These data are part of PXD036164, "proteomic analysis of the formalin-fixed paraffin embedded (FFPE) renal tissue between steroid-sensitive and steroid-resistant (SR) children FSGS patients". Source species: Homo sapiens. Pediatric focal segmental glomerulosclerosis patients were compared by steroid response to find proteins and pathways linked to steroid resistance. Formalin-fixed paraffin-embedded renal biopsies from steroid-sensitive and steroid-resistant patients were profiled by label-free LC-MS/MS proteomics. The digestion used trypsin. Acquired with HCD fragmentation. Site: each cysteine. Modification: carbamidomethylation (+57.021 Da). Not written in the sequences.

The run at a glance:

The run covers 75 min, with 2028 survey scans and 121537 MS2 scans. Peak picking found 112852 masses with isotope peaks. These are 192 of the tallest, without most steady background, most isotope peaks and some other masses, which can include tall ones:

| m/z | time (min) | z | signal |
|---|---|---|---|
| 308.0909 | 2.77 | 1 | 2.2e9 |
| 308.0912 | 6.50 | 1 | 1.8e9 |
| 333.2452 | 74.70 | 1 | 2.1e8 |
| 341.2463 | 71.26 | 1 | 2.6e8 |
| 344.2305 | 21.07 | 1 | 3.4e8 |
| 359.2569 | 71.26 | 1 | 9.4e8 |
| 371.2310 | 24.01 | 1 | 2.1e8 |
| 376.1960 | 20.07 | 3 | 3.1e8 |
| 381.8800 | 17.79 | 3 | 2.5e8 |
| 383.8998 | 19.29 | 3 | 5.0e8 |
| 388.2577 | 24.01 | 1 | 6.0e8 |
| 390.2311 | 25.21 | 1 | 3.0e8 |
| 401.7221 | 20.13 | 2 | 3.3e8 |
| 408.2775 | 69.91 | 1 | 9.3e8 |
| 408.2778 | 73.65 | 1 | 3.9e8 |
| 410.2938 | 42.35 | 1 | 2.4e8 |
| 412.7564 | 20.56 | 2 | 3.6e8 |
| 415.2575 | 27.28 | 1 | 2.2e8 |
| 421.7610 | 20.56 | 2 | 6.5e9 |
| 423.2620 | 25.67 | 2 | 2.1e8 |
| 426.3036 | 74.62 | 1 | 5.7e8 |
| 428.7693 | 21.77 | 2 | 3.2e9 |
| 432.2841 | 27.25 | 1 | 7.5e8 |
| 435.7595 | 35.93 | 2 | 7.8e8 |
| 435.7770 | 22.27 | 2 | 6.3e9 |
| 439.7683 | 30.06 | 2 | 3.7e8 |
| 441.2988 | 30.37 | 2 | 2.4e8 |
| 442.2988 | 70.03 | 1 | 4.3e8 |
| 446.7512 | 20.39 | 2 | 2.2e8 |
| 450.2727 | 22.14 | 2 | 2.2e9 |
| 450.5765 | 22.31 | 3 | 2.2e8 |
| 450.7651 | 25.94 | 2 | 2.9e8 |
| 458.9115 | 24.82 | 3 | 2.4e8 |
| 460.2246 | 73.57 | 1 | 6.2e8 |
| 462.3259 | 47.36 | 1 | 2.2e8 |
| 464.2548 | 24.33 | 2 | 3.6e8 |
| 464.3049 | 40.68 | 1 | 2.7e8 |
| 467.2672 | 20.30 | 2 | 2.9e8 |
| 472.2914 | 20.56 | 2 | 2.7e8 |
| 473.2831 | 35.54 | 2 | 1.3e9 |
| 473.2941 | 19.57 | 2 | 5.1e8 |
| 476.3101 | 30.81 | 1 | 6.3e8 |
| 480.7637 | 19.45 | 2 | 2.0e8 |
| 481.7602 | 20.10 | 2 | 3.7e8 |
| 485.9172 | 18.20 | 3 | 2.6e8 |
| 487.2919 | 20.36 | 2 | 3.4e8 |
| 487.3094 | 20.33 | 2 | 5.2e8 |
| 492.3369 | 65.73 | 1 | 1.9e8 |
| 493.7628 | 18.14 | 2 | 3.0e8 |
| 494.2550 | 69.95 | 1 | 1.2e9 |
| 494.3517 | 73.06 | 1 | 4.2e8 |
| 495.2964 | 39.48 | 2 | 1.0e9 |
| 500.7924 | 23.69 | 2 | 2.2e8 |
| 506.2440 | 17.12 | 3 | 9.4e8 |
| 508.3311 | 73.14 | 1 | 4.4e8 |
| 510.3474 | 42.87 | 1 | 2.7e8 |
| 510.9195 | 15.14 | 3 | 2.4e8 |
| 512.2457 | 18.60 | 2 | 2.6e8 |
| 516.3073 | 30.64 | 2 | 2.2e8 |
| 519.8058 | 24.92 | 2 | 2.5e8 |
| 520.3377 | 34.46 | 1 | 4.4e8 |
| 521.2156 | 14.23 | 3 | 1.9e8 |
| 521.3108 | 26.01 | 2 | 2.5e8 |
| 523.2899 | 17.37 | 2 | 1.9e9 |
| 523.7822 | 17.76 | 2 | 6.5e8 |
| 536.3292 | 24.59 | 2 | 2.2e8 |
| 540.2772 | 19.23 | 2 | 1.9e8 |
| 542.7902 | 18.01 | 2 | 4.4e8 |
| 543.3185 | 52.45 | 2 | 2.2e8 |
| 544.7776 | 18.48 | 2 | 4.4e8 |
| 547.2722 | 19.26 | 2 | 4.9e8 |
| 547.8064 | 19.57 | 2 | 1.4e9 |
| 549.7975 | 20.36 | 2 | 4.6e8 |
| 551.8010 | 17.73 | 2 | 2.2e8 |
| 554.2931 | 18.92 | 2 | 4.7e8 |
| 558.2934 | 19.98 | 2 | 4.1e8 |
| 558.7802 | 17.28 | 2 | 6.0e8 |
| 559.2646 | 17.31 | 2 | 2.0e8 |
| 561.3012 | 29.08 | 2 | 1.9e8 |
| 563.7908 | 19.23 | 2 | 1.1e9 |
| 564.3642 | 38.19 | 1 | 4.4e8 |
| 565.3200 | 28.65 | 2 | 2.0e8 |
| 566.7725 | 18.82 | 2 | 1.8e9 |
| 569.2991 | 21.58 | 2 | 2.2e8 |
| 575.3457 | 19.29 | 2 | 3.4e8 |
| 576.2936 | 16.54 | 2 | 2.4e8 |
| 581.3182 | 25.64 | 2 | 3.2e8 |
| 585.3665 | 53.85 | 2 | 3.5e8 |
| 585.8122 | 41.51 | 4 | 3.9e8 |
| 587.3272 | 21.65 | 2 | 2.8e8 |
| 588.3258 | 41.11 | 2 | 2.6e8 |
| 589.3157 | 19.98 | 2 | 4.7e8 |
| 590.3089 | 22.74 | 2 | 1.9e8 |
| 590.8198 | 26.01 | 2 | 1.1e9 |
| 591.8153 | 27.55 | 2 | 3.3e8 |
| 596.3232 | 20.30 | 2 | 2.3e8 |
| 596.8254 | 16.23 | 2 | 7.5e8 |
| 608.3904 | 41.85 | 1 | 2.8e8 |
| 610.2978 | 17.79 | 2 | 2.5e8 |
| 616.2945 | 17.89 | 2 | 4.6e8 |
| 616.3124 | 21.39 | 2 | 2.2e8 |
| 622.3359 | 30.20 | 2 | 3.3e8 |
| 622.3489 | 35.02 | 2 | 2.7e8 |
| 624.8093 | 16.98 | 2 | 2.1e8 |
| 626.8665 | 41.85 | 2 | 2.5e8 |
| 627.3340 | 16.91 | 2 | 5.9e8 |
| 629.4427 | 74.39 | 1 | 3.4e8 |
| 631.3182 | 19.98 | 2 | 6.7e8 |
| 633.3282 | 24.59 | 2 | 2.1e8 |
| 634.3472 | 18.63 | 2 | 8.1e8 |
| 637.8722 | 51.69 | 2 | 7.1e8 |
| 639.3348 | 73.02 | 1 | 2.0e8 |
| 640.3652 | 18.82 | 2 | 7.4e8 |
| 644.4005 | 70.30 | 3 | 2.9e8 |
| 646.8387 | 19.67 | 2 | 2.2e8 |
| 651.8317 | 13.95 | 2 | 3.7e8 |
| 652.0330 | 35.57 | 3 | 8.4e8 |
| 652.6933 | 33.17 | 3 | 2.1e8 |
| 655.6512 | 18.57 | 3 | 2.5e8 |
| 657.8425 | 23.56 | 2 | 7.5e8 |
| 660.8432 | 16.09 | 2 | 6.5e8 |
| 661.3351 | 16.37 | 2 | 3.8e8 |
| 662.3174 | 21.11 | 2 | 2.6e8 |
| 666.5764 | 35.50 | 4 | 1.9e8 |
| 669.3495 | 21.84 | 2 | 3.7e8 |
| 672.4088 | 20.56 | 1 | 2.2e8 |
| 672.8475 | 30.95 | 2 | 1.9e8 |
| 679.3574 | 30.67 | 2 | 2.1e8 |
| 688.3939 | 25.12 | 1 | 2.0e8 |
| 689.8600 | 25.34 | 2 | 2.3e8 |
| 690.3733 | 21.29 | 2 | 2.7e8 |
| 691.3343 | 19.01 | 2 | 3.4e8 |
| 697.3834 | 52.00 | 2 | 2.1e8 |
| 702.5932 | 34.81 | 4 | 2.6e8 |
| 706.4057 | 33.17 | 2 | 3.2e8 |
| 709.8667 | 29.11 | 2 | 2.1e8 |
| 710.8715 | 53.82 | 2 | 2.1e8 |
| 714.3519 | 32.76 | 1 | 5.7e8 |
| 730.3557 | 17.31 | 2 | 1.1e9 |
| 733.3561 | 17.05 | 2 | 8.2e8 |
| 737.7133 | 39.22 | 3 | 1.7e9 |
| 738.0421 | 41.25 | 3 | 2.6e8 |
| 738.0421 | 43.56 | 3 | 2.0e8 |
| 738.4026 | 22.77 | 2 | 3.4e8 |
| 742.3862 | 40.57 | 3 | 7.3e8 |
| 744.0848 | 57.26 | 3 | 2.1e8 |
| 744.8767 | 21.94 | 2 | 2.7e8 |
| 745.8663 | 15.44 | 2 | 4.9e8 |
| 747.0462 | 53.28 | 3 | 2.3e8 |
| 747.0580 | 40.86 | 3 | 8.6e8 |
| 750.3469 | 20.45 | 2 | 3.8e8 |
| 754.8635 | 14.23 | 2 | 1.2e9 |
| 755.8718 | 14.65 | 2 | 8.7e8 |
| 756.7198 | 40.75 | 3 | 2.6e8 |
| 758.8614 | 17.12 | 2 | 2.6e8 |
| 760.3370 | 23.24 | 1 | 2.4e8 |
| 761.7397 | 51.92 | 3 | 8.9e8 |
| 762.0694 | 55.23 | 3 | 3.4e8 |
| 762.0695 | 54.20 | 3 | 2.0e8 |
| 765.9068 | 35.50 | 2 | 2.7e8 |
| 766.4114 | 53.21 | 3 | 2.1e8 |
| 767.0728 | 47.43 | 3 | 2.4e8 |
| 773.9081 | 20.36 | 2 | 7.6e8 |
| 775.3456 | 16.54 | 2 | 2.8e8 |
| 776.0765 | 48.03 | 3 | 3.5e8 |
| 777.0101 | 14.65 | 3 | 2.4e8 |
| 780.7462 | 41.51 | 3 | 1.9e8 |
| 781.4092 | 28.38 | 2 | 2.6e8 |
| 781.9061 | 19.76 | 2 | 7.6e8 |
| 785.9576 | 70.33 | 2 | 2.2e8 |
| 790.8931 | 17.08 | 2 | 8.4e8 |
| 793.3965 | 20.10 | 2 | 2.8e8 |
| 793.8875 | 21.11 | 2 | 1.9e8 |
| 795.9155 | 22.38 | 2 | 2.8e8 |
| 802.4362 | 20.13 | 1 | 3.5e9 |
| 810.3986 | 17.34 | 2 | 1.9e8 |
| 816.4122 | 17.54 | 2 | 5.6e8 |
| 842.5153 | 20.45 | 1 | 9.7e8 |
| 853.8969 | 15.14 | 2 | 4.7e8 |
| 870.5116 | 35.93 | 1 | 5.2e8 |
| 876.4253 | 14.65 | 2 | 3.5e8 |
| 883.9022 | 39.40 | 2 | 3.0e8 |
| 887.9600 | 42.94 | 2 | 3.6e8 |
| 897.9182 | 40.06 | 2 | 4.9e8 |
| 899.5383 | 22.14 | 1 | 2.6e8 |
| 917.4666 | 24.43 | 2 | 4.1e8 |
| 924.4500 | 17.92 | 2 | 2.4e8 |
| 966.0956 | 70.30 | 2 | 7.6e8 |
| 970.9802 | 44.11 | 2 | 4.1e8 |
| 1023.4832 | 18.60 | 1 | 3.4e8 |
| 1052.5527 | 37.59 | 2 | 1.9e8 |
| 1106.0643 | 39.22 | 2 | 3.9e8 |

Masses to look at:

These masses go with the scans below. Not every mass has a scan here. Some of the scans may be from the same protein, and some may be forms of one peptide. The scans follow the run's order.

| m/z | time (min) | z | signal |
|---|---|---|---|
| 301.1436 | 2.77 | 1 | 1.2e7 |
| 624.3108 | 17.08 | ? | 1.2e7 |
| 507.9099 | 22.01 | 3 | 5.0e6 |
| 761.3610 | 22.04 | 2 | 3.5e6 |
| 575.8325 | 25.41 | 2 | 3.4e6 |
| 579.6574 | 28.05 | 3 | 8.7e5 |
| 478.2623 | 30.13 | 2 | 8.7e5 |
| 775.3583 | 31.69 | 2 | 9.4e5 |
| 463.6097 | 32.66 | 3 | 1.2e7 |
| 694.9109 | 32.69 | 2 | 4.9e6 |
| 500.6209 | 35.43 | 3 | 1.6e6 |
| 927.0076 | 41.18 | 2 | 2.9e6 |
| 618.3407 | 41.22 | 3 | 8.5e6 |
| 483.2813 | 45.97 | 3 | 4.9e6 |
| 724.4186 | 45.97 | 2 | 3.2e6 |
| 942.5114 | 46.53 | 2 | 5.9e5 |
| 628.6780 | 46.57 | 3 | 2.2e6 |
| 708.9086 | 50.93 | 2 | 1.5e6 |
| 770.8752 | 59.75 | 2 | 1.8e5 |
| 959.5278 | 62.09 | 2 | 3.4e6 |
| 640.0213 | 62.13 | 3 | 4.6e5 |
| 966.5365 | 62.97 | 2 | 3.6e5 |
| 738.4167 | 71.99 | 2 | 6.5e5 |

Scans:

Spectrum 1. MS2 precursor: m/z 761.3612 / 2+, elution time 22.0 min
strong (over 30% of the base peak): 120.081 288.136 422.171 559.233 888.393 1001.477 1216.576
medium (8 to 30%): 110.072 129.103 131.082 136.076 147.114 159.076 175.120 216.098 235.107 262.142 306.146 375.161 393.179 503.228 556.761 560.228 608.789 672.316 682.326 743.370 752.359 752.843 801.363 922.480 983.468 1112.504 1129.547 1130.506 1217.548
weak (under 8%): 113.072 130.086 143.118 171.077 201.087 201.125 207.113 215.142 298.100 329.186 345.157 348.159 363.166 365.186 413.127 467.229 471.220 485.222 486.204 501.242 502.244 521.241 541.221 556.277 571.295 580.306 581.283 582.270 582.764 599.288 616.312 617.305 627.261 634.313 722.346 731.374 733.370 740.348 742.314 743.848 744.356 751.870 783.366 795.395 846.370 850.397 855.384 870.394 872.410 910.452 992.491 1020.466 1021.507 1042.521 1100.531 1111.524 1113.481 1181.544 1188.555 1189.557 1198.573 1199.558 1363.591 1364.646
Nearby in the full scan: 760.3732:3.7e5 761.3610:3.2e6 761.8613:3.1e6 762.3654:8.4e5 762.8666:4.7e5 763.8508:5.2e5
Rank 1: GTFSQLSELHCDK
Confidence: 99%
Source protein: Hemoglobin subunit delta (HBD, P02042) (or a close relative)
Fragment assignments:
mz,ion
147.114,y1
262.142,y2
422.171,y3
559.233,y4
672.316,y5
801.363,y6
888.393,y7
1001.477,y8
501.242,y8 2+
1129.547,y9
1216.576,y10
608.789,y10 2+
682.326,y11 2+
159.076,b2
306.146,b3
393.179,b4
521.241,b5
634.313,b6
850.397,b8
1100.531,b10
129.103,y1-H2O
130.086,y1-NH3
541.221,y4-H2O
870.394,y7-H2O
983.468,y8-H2O
1111.524,y9-H2O
1112.504,y9-NH3
556.761,y9-NH3 2+
1198.573,y10-H2O
1199.558,y10-NH3
288.136,b3-H2O
503.228,b5-H2O
616.312,b6-H2O
617.305,b6-NH3
131.082,a2
365.186,a4
752.359,p-H2O 2+
752.843,p-NH3 2+
201.125,int LS
207.113,int FS-CO
216.098,int SQ
235.107,int FS
298.100,int HC
329.186,int SQL
345.157,int FSQ-H2O
363.166,int FSQ
413.127,int HCD
467.229,int SELH
110.072,imm(H)
120.081,imm(F)

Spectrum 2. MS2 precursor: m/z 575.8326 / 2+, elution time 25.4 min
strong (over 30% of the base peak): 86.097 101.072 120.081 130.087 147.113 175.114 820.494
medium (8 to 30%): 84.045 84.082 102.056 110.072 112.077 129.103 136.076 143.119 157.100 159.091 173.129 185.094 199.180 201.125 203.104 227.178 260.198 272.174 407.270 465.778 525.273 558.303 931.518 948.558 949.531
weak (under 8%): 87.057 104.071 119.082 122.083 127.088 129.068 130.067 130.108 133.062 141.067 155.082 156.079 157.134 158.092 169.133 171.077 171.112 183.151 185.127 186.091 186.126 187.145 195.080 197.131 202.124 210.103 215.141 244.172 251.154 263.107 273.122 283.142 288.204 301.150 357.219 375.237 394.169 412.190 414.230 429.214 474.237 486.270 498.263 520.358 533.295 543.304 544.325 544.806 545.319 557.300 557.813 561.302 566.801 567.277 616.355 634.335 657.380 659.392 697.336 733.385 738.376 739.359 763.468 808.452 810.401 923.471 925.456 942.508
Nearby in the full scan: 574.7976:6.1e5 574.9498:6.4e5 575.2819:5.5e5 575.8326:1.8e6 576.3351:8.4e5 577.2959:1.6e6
Rank 1: TTQGSK(+27.99)IFLK
Confidence: 90%
Source protein: Periostin (POSTN, Q15063)
Fragment assignments:
mz,ion
147.113,y1
260.198,y2
407.270,y3
520.358,y4
763.468,y6
820.494,y7
948.558,y8
203.104,b2
129.103,y1-H2O
130.087,y1-NH3
931.518,y8-NH3
465.778,y8-H2O 2+
185.094,b2-H2O
273.122,int QGS
283.142,int GSK(+27.99)-H2O
301.150,int GSK(+27.99)
429.214,int QGSK(+27.99)
84.045,imm(Q-NH3)
84.082,imm(K-NH3)
86.097,imm(L/I)
101.072,imm(Q)
120.081,imm(F)
130.108,y1-H2O 13C

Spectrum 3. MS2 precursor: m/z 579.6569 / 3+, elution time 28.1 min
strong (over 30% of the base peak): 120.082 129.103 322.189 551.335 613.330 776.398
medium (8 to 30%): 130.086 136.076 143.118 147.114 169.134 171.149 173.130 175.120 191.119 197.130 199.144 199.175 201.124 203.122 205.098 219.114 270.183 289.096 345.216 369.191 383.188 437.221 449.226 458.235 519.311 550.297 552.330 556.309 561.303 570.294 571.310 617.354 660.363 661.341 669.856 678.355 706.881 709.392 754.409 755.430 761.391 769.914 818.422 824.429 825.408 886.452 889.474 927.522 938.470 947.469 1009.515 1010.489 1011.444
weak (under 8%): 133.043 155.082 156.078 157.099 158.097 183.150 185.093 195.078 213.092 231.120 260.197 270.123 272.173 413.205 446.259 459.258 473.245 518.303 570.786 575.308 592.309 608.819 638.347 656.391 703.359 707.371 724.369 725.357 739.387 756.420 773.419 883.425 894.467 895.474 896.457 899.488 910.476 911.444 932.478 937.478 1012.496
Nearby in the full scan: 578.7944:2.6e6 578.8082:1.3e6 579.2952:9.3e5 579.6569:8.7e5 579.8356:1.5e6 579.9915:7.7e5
Rank 1: VVSISSEHLEPITPTK
Confidence: 65%
Close rivals: something unlisted [35%]
Source protein: Transcription elongation factor SPT5 (SUPT5H, O00267), if the peptide is right
Fragment assignments:
mz,ion
147.114,y1
345.216,y3
446.259,y4
656.391,y6
518.303,y9 2+
669.856,y12 2+
769.914,y14 2+
199.144,b2
129.103,y1-H2O
130.086,y1-NH3
661.341,y12-NH3 2+
761.391,y14-NH3 2+
171.149,a2

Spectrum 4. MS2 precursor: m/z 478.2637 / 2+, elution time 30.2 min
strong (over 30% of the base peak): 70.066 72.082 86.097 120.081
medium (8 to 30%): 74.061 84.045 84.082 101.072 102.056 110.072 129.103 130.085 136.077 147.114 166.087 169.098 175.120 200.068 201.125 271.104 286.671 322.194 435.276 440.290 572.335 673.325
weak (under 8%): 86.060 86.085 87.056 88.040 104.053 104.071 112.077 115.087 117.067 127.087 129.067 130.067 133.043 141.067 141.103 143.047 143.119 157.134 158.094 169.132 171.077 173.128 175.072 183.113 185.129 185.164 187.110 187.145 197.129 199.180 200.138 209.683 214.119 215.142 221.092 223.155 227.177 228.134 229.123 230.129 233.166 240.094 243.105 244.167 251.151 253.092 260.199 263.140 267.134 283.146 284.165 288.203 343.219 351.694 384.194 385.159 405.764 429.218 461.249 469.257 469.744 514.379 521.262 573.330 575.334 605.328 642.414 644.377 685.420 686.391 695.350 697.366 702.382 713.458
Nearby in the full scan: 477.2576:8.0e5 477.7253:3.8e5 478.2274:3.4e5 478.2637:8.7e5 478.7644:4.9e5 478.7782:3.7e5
Rank 1: (+27.99)-NGAIHIFR
Confidence: 85%
Close rivals: something unlisted [15%]
Source protein: Periostin (POSTN, Q15063)
Fragment assignments:
mz,ion
175.120,y1
322.194,y2
435.276,y3
572.335,y4
286.671,y4 2+
685.420,y5
343.219,y5 2+
143.047,b1
200.068,b2
271.104,b3
384.194,b4
158.094,y1-NH3
253.092,b3-H2O
469.257,p-H2O 2+
469.744,p-NH3 2+
86.097,imm(L/I)
87.056,imm(N)
110.072,imm(H)
120.081,imm(F)

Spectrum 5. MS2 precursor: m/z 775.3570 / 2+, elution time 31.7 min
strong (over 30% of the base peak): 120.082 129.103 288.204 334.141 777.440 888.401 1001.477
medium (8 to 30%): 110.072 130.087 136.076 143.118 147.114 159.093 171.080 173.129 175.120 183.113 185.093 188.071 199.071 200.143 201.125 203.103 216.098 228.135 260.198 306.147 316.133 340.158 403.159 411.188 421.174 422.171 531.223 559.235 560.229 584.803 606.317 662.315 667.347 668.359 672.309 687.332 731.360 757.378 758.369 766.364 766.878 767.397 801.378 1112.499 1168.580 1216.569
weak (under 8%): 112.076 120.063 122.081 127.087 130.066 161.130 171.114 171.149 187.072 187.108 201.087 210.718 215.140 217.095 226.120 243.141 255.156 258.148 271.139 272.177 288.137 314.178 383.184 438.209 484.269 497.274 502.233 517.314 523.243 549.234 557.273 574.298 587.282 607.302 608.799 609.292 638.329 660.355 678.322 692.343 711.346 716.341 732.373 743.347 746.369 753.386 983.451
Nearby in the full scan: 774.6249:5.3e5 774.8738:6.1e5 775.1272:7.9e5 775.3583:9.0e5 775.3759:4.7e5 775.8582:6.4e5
Compared with scan 1, this peptide measures about 27.99 Da heavier. The peaks in common include that scan's y1, y3, y4, y5, y7, y8 and y10. Shifted by that mass: scan 1's b2 to 187.072, b3 to 334.141, b4 to 421.174, b5 to 549.234, b6 to 662.315.
Rank 1: (+27.99)-GTFSQLSELHCDK
Confidence: 85%
Close rivals: something unlisted [15%]
Source protein: Hemoglobin subunit delta (HBD, P02042) (or a close relative)
Fragment assignments:
mz,ion
147.114,y1
422.171,y3
559.235,y4
672.309,y5
888.401,y7
1001.477,y8
1216.569,y10
187.072,b2
334.141,b3
421.174,b4
549.234,b5
662.315,b6
129.103,y1-H2O
130.087,y1-NH3
1112.499,y9-NH3
316.133,b3-H2O
403.159,b4-H2O
531.223,b5-H2O
306.147,a3
110.072,imm(H)
120.082,imm(F)

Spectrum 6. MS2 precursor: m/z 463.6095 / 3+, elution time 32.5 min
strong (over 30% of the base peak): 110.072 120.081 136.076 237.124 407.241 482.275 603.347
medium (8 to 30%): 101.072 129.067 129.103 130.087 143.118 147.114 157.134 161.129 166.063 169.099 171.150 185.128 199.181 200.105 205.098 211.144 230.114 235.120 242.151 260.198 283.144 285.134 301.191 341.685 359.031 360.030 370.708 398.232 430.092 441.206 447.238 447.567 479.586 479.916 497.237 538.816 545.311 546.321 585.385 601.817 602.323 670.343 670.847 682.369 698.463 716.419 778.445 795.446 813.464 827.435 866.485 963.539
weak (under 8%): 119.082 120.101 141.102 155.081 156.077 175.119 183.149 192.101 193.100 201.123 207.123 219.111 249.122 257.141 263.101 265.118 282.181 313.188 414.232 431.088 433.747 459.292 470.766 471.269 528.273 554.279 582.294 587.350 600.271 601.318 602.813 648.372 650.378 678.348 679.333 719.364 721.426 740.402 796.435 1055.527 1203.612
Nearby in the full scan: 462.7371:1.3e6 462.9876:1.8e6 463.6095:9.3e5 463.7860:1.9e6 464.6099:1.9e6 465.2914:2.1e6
Rank 1: AGALLPAIHEQLR
Confidence: 99%
Source protein: Laminin subunit alpha-5 (LAMA5, O15230)
Fragment assignments:
mz,ion
175.119,y1
545.311,y4
682.369,y5
341.685,y5 2+
795.446,y6
398.232,y6 2+
866.485,y7
433.747,y7 2+
963.539,y8
482.275,y8 2+
538.816,y9 2+
129.067,b2
200.105,b3
313.188,b4
528.273,y4-NH3
650.378,y12-H2O 2+
101.072,a2
242.151,int GAL
282.181,int LPA
110.072,imm(H)

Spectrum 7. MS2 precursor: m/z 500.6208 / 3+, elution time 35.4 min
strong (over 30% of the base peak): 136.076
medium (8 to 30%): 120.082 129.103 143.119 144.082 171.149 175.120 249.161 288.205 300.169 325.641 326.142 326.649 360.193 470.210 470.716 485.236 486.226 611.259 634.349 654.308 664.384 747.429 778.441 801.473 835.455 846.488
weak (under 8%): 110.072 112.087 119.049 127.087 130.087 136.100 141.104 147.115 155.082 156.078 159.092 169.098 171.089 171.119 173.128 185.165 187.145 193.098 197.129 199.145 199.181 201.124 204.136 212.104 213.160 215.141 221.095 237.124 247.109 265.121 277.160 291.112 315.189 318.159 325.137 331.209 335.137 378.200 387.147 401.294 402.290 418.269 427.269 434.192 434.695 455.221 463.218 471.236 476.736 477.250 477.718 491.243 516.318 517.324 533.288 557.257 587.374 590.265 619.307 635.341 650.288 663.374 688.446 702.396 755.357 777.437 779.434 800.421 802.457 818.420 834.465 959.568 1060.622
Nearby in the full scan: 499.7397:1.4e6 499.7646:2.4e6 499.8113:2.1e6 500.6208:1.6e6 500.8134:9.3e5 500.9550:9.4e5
Rank 1: YLYTLVITDK(+14.02)EK
Confidence: 55%
Close rivals: YLYTLVITDKE(+14.02)K [15%]; something unlisted [30%]
These differ only in where the modification sits.
Source protein: Large ribosomal subunit protein eL38 (RPL38, P63173), if the peptide is right
Fragment assignments, taking the likeliest candidate:
mz,ion
147.115,y1
418.269,y3
533.288,y4
634.349,y5
747.429,y6
846.488,y7
959.568,y8
1060.622,y9
277.160,b2
129.103,y1-H2O
130.087,y1-NH3
201.124,y3-NH3 2+
249.161,a2
136.076,imm(Y)

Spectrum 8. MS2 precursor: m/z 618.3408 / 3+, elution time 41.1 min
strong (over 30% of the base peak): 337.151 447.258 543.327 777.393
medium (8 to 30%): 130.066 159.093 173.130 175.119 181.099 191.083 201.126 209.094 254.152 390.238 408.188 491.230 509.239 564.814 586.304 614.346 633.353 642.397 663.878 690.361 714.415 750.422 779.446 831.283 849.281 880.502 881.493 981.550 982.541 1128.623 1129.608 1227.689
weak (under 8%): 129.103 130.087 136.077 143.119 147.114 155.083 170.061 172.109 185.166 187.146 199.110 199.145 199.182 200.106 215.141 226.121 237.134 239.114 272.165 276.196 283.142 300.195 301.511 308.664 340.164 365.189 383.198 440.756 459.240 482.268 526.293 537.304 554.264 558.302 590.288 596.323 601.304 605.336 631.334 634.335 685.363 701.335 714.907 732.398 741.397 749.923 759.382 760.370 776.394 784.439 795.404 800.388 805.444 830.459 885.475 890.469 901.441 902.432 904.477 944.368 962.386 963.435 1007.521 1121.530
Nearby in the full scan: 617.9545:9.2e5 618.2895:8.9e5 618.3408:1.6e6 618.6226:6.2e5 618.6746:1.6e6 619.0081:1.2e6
Rank 1: EPQATVVFTTHVPTLGR
Confidence: 99%
Source protein: Laminin subunit alpha-5 (LAMA5, O15230)
Fragment assignments:
mz,ion
175.119,y1
543.327,y5
272.165,y5 2+
642.397,y6
779.446,y7
880.502,y8
440.756,y8 2+
981.550,y9
1128.623,y10
564.814,y10 2+
1227.689,y11
614.346,y11 2+
663.878,y12 2+
749.923,y14 2+
526.293,y5-NH3
482.268,y9-H2O 2+
605.336,y11-H2O 2+
805.444,y15-NH3 2+
209.094,b2-H2O
337.151,b3-H2O
408.188,b4-H2O
509.239,b5-H2O
199.110,a2
173.130,int TV-CO
187.146,int TL-CO
199.145,int VV
201.126,int TV
215.141,int TL
226.121,int PQ
237.134,int HV
239.114,int TH
300.195,int TVV
340.164,int TTH
447.258,int TVVF
750.422,y14 2+ 13C

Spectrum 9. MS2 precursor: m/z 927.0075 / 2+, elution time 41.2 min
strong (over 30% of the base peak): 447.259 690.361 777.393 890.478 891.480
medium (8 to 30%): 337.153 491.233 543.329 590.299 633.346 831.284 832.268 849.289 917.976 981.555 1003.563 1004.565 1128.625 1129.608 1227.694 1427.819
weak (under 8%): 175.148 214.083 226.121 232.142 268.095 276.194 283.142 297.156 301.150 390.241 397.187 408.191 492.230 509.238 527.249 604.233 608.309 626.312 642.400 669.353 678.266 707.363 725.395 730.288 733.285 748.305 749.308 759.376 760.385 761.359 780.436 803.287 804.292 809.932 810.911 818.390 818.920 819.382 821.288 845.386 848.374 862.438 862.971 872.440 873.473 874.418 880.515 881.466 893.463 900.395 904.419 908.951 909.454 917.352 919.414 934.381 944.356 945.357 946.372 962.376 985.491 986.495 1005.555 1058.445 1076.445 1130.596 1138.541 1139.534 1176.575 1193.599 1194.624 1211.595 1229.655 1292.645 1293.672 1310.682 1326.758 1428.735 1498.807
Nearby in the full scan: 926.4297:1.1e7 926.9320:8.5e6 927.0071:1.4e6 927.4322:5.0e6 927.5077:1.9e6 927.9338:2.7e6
The same neutral mass as scan 8, at another charge and at about the same time. The peaks in common include scan 8's y5, y6, y8, y9, y10 and y11.
Rank 1: EPQATVVFTTHVPTLGR
Confidence: 99%
Source protein: Laminin subunit alpha-5 (LAMA5, O15230)
Fragment assignments:
mz,ion
232.142,y2
543.329,y5
642.400,y6
880.515,y8
981.555,y9
1128.625,y10
1227.694,y11
1326.758,y12
1427.819,y13
527.249,b5
626.312,b6
725.395,b7
872.440,b8
1211.595,b11
1310.682,b12
337.153,b3-H2O
408.191,b4-H2O
509.238,b5-H2O
608.309,b6-H2O
707.363,b7-H2O
1193.599,b11-H2O
1293.672,b12-NH3
297.156,int PQA

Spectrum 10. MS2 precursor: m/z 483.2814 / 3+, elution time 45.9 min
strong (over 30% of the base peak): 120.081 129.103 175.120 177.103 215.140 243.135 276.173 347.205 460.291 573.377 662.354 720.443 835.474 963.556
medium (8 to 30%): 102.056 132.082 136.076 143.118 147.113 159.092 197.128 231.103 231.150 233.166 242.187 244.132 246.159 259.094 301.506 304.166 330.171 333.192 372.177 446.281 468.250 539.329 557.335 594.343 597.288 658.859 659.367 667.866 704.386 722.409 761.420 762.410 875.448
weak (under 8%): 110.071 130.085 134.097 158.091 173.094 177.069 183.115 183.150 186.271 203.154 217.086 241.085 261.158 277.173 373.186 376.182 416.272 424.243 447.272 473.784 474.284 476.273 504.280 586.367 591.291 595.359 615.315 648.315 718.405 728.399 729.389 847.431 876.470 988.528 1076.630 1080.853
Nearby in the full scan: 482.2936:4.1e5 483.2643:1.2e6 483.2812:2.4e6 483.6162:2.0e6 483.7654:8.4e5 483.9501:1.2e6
Rank 1: IEEIKDFLLTAR
Confidence: 99%
Source protein: Large ribosomal subunit protein eL38 (RPL38, P63173)
Fragment assignments:
mz,ion
175.120,y1
246.159,y2
347.205,y3
460.291,y4
573.377,y5
720.443,y6
835.474,y7
963.556,y8
1076.630,y9
667.866,y11 2+
243.135,b2
372.177,b3
875.448,b7
988.528,b8
158.091,y1-NH3
330.171,y3-NH3
594.343,y10-H2O 2+
658.859,y11-H2O 2+
659.367,y11-NH3 2+
215.140,a2
173.094,int TA
233.166,int FL-CO
241.085,int EE-H2O
242.187,int IK
244.132,int KD
259.094,int EE
261.158,int FL
504.280,int IKDF
102.056,imm(E)
120.081,imm(F)

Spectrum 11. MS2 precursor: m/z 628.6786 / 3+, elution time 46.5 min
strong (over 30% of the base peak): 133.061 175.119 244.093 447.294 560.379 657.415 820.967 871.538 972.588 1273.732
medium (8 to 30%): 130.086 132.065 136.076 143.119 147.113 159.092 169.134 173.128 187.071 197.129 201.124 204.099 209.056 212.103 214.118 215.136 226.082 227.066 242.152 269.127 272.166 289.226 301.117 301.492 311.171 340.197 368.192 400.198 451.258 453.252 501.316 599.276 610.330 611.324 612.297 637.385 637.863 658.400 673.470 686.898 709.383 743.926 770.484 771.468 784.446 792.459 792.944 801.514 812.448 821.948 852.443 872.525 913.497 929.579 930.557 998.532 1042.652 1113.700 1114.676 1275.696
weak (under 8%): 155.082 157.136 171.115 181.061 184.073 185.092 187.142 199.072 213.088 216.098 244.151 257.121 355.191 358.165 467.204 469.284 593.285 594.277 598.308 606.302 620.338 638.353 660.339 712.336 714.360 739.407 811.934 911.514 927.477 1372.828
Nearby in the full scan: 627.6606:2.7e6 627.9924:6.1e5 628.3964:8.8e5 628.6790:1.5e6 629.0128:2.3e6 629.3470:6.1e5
Rank 1: DQGPNVCALQQILGTK(+14.02)K
Confidence: 90%
Source protein: Periostin (POSTN, Q15063)
Fragment assignments:
mz,ion
147.113,y1
289.226,y2
447.294,y4
560.379,y5
673.470,y6
801.514,y7
929.579,y8
1042.652,y9
1113.700,y10
1273.732,y11
686.898,y12 2+
743.926,y13 2+
792.459,y14 2+
820.967,y15 2+
244.093,b2
301.117,b3
130.086,y1-NH3
812.448,y15-NH3 2+
226.082,b2-H2O
227.066,b2-NH3
216.098,a2
269.127,int GPN
311.171,int PNV
368.192,int GPNV

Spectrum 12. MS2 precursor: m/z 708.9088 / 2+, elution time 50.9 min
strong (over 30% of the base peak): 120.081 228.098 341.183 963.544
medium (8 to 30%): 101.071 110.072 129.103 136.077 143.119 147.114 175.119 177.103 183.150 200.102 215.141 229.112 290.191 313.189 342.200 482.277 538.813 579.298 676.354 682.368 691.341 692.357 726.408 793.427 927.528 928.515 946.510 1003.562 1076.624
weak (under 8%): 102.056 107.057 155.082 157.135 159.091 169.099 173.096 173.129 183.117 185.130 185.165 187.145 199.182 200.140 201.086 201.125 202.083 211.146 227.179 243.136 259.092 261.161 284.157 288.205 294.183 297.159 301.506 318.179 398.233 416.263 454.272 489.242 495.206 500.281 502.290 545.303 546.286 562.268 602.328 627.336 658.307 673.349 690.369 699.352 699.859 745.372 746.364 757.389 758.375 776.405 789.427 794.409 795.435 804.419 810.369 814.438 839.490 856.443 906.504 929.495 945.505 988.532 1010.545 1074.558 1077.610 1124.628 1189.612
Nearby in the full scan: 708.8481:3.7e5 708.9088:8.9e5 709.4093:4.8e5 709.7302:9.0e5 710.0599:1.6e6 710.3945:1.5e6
Against scan 6, this peptide measures about 28.00 Da heavier. Shared peaks include that scan's y1, y4, y5, y6, y6 2+, y8, y8 2+ and y9 2+. Moved by the same mass: that scan's b3 to 228.098, b4 to 341.183.
Rank 1: (+27.99)-AGALLPAIHEQLR
Confidence: 80%
Close rivals: something unlisted [20%]
Source protein: Laminin subunit alpha-5 (LAMA5, O15230), if the peptide is right
Fragment assignments:
mz,ion
175.119,y1
288.205,y2
416.263,y3
545.303,y4
682.368,y5
795.435,y6
398.233,y6 2+
963.544,y8
482.277,y8 2+
1076.624,y9
538.813,y9 2+
228.098,b3
341.183,b4
454.272,b5
946.510,y8-NH3
200.102,a3
313.189,a4
101.071,imm(Q)
102.056,imm(E)
110.072,imm(H)

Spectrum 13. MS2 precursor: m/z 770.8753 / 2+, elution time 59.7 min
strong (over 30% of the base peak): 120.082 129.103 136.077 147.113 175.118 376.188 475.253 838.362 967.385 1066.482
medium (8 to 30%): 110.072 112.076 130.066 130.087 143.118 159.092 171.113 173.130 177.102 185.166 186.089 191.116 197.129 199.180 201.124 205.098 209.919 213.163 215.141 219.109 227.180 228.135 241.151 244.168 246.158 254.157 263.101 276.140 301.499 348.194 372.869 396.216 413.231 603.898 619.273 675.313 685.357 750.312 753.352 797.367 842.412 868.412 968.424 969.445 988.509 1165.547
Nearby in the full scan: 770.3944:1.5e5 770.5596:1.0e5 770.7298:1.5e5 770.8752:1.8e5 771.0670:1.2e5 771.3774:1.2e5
Rank 1: (+27.99)-YALVVEYANEDAR
Confidence: 85%
Close rivals: something unlisted [15%]
Source protein: Laminin subunit alpha-5 (LAMA5, O15230)
Fragment assignments:
mz,ion
175.118,y1
246.158,y2
675.313,y6
838.362,y7
1066.482,y9
1165.547,y10
263.101,b2
376.188,b3
475.253,b4
685.357,b6-H2O
348.194,a3
136.077,imm(Y)

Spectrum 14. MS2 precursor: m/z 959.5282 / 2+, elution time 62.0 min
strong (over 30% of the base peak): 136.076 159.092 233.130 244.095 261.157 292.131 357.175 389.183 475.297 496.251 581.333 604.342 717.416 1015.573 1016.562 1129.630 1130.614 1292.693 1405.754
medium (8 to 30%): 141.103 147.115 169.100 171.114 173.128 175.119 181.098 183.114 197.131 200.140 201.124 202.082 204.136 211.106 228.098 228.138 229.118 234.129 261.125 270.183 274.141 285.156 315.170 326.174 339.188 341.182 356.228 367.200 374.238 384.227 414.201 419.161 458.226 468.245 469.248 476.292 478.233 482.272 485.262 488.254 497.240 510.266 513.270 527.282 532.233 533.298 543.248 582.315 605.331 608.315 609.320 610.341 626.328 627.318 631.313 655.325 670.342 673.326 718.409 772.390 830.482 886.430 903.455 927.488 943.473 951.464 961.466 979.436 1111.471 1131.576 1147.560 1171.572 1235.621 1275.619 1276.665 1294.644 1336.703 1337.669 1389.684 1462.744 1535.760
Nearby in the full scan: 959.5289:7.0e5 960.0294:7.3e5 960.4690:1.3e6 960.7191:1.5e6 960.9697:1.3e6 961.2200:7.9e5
Rank 1: VGLNELYNGQILETIGGK
Confidence: 99%
Source protein: Periostin (POSTN, Q15063)
Fragment assignments:
mz,ion
147.115,y1
204.136,y2
261.157,y3
374.238,y4
475.297,y5
604.342,y6
717.416,y7
830.482,y8
1015.573,y10
1129.630,y11
1292.693,y12
1405.754,y13
270.183,b3
384.227,b4
513.270,b5
903.455,b8
367.200,b4-NH3
496.251,b5-NH3
609.320,b6-NH3
772.390,b7-NH3
886.430,b8-NH3
943.473,b9-NH3
285.156,int GLN
414.201,int GLNE
136.076,imm(Y)

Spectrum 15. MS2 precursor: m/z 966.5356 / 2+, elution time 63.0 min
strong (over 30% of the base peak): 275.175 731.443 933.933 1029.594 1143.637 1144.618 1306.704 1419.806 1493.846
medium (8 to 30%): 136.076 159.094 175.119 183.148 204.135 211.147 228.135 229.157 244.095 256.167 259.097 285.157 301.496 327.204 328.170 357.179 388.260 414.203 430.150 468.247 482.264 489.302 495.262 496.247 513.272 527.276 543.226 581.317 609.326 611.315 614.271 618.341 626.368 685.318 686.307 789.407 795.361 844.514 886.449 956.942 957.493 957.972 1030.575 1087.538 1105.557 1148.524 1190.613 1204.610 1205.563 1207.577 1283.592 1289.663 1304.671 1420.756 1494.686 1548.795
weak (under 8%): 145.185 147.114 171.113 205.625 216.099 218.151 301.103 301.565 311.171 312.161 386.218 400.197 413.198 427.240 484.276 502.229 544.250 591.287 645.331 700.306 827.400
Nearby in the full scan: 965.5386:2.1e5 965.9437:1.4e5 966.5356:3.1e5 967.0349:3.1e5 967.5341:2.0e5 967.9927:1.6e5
Rank 1: unknown

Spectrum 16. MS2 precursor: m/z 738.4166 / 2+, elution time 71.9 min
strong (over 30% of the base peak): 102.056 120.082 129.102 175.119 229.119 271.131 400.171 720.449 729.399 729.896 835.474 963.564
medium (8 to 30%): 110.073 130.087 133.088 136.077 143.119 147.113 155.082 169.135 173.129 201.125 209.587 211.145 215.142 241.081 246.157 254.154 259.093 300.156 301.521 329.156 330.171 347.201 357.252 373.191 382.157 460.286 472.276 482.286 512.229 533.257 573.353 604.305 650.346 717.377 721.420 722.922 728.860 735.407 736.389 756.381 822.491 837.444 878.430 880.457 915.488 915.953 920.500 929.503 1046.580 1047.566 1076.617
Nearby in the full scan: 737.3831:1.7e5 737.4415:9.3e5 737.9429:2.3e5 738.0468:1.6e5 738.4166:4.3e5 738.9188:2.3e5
Compared with scan 10, this peptide measures about 28.00 Da heavier. Shared peaks include that scan's y1, y2, y3, y4, y6, y7 and y8. Shifted by that mass: scan 10's b2 to 271.131, b3 to 400.171.
Rank 1: (+27.99)-IEEIKDFLLTAR
Confidence: 85%
Close rivals: something unlisted [15%]
Source protein: Large ribosomal subunit protein eL38 (RPL38, P63173)
Fragment assignments:
mz,ion
175.119,y1
246.157,y2
347.201,y3
460.286,y4
720.449,y6
835.474,y7
963.564,y8
482.286,y8 2+
271.131,b2
400.171,b3
756.381,b6
330.171,y3-NH3
382.157,b3-H2O
729.399,p-H2O 2+
729.896,p-NH3 2+
241.081,int EE-H2O
259.093,int EE
102.056,imm(E)
120.082,imm(F)

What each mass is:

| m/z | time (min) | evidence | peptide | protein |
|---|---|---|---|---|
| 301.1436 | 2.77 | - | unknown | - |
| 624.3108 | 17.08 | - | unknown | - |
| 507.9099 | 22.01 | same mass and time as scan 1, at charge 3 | GTFSQLSELHCDK | HBD (or a close relative) |
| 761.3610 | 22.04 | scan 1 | GTFSQLSELHCDK | HBD (or a close relative) |
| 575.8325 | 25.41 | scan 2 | TTQGSK(+27.99)IFLK | POSTN |
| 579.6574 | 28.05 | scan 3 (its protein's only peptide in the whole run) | VVSISSEHLEPITPTK (uncertain) | SUPT5H, if the peptide is right (rests on one peptide) |
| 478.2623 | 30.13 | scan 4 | (+27.99)-NGAIHIFR | POSTN |
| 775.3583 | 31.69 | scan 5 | (+27.99)-GTFSQLSELHCDK | HBD (or a close relative) |
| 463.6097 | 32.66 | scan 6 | AGALLPAIHEQLR | LAMA5 |
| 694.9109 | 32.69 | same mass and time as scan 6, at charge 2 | AGALLPAIHEQLR | LAMA5 |
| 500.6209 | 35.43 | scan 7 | YLYTLVITDK(+14.02)EK (uncertain) | RPL38, if the peptide is right |
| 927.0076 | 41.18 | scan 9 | EPQATVVFTTHVPTLGR | LAMA5 |
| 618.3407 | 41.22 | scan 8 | EPQATVVFTTHVPTLGR | LAMA5 |
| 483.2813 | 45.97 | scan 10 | IEEIKDFLLTAR | RPL38 |
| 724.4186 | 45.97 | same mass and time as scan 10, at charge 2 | IEEIKDFLLTAR | RPL38 |
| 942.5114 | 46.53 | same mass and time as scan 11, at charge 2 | DQGPNVCALQQILGTK(+14.02)K | POSTN |
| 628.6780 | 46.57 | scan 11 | DQGPNVCALQQILGTK(+14.02)K | POSTN |
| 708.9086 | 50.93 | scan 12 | (+27.99)-AGALLPAIHEQLR (uncertain) | LAMA5, if the peptide is right |
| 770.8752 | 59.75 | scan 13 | (+27.99)-YALVVEYANEDAR | LAMA5 |
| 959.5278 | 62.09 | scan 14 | VGLNELYNGQILETIGGK | POSTN |
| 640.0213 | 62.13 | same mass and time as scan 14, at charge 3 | VGLNELYNGQILETIGGK | POSTN |
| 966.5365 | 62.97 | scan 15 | unknown | - |
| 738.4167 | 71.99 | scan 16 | (+27.99)-IEEIKDFLLTAR | RPL38 |

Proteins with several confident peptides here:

- Scans 2, 4, 11 and 14: 4 peptides of Periostin (POSTN, Q15063). These scans cover residues 38-54, 438-455, 482-489 and 587-596 of its 836 residues.
- Scans 6, 8, 9 and 13: 3 peptides of Laminin subunit alpha-5 (LAMA5, O15230). These scans cover residues 1109-1121, 1282-1298 and 2181-2193 of its 3695 residues. Scan 12 may belong here too.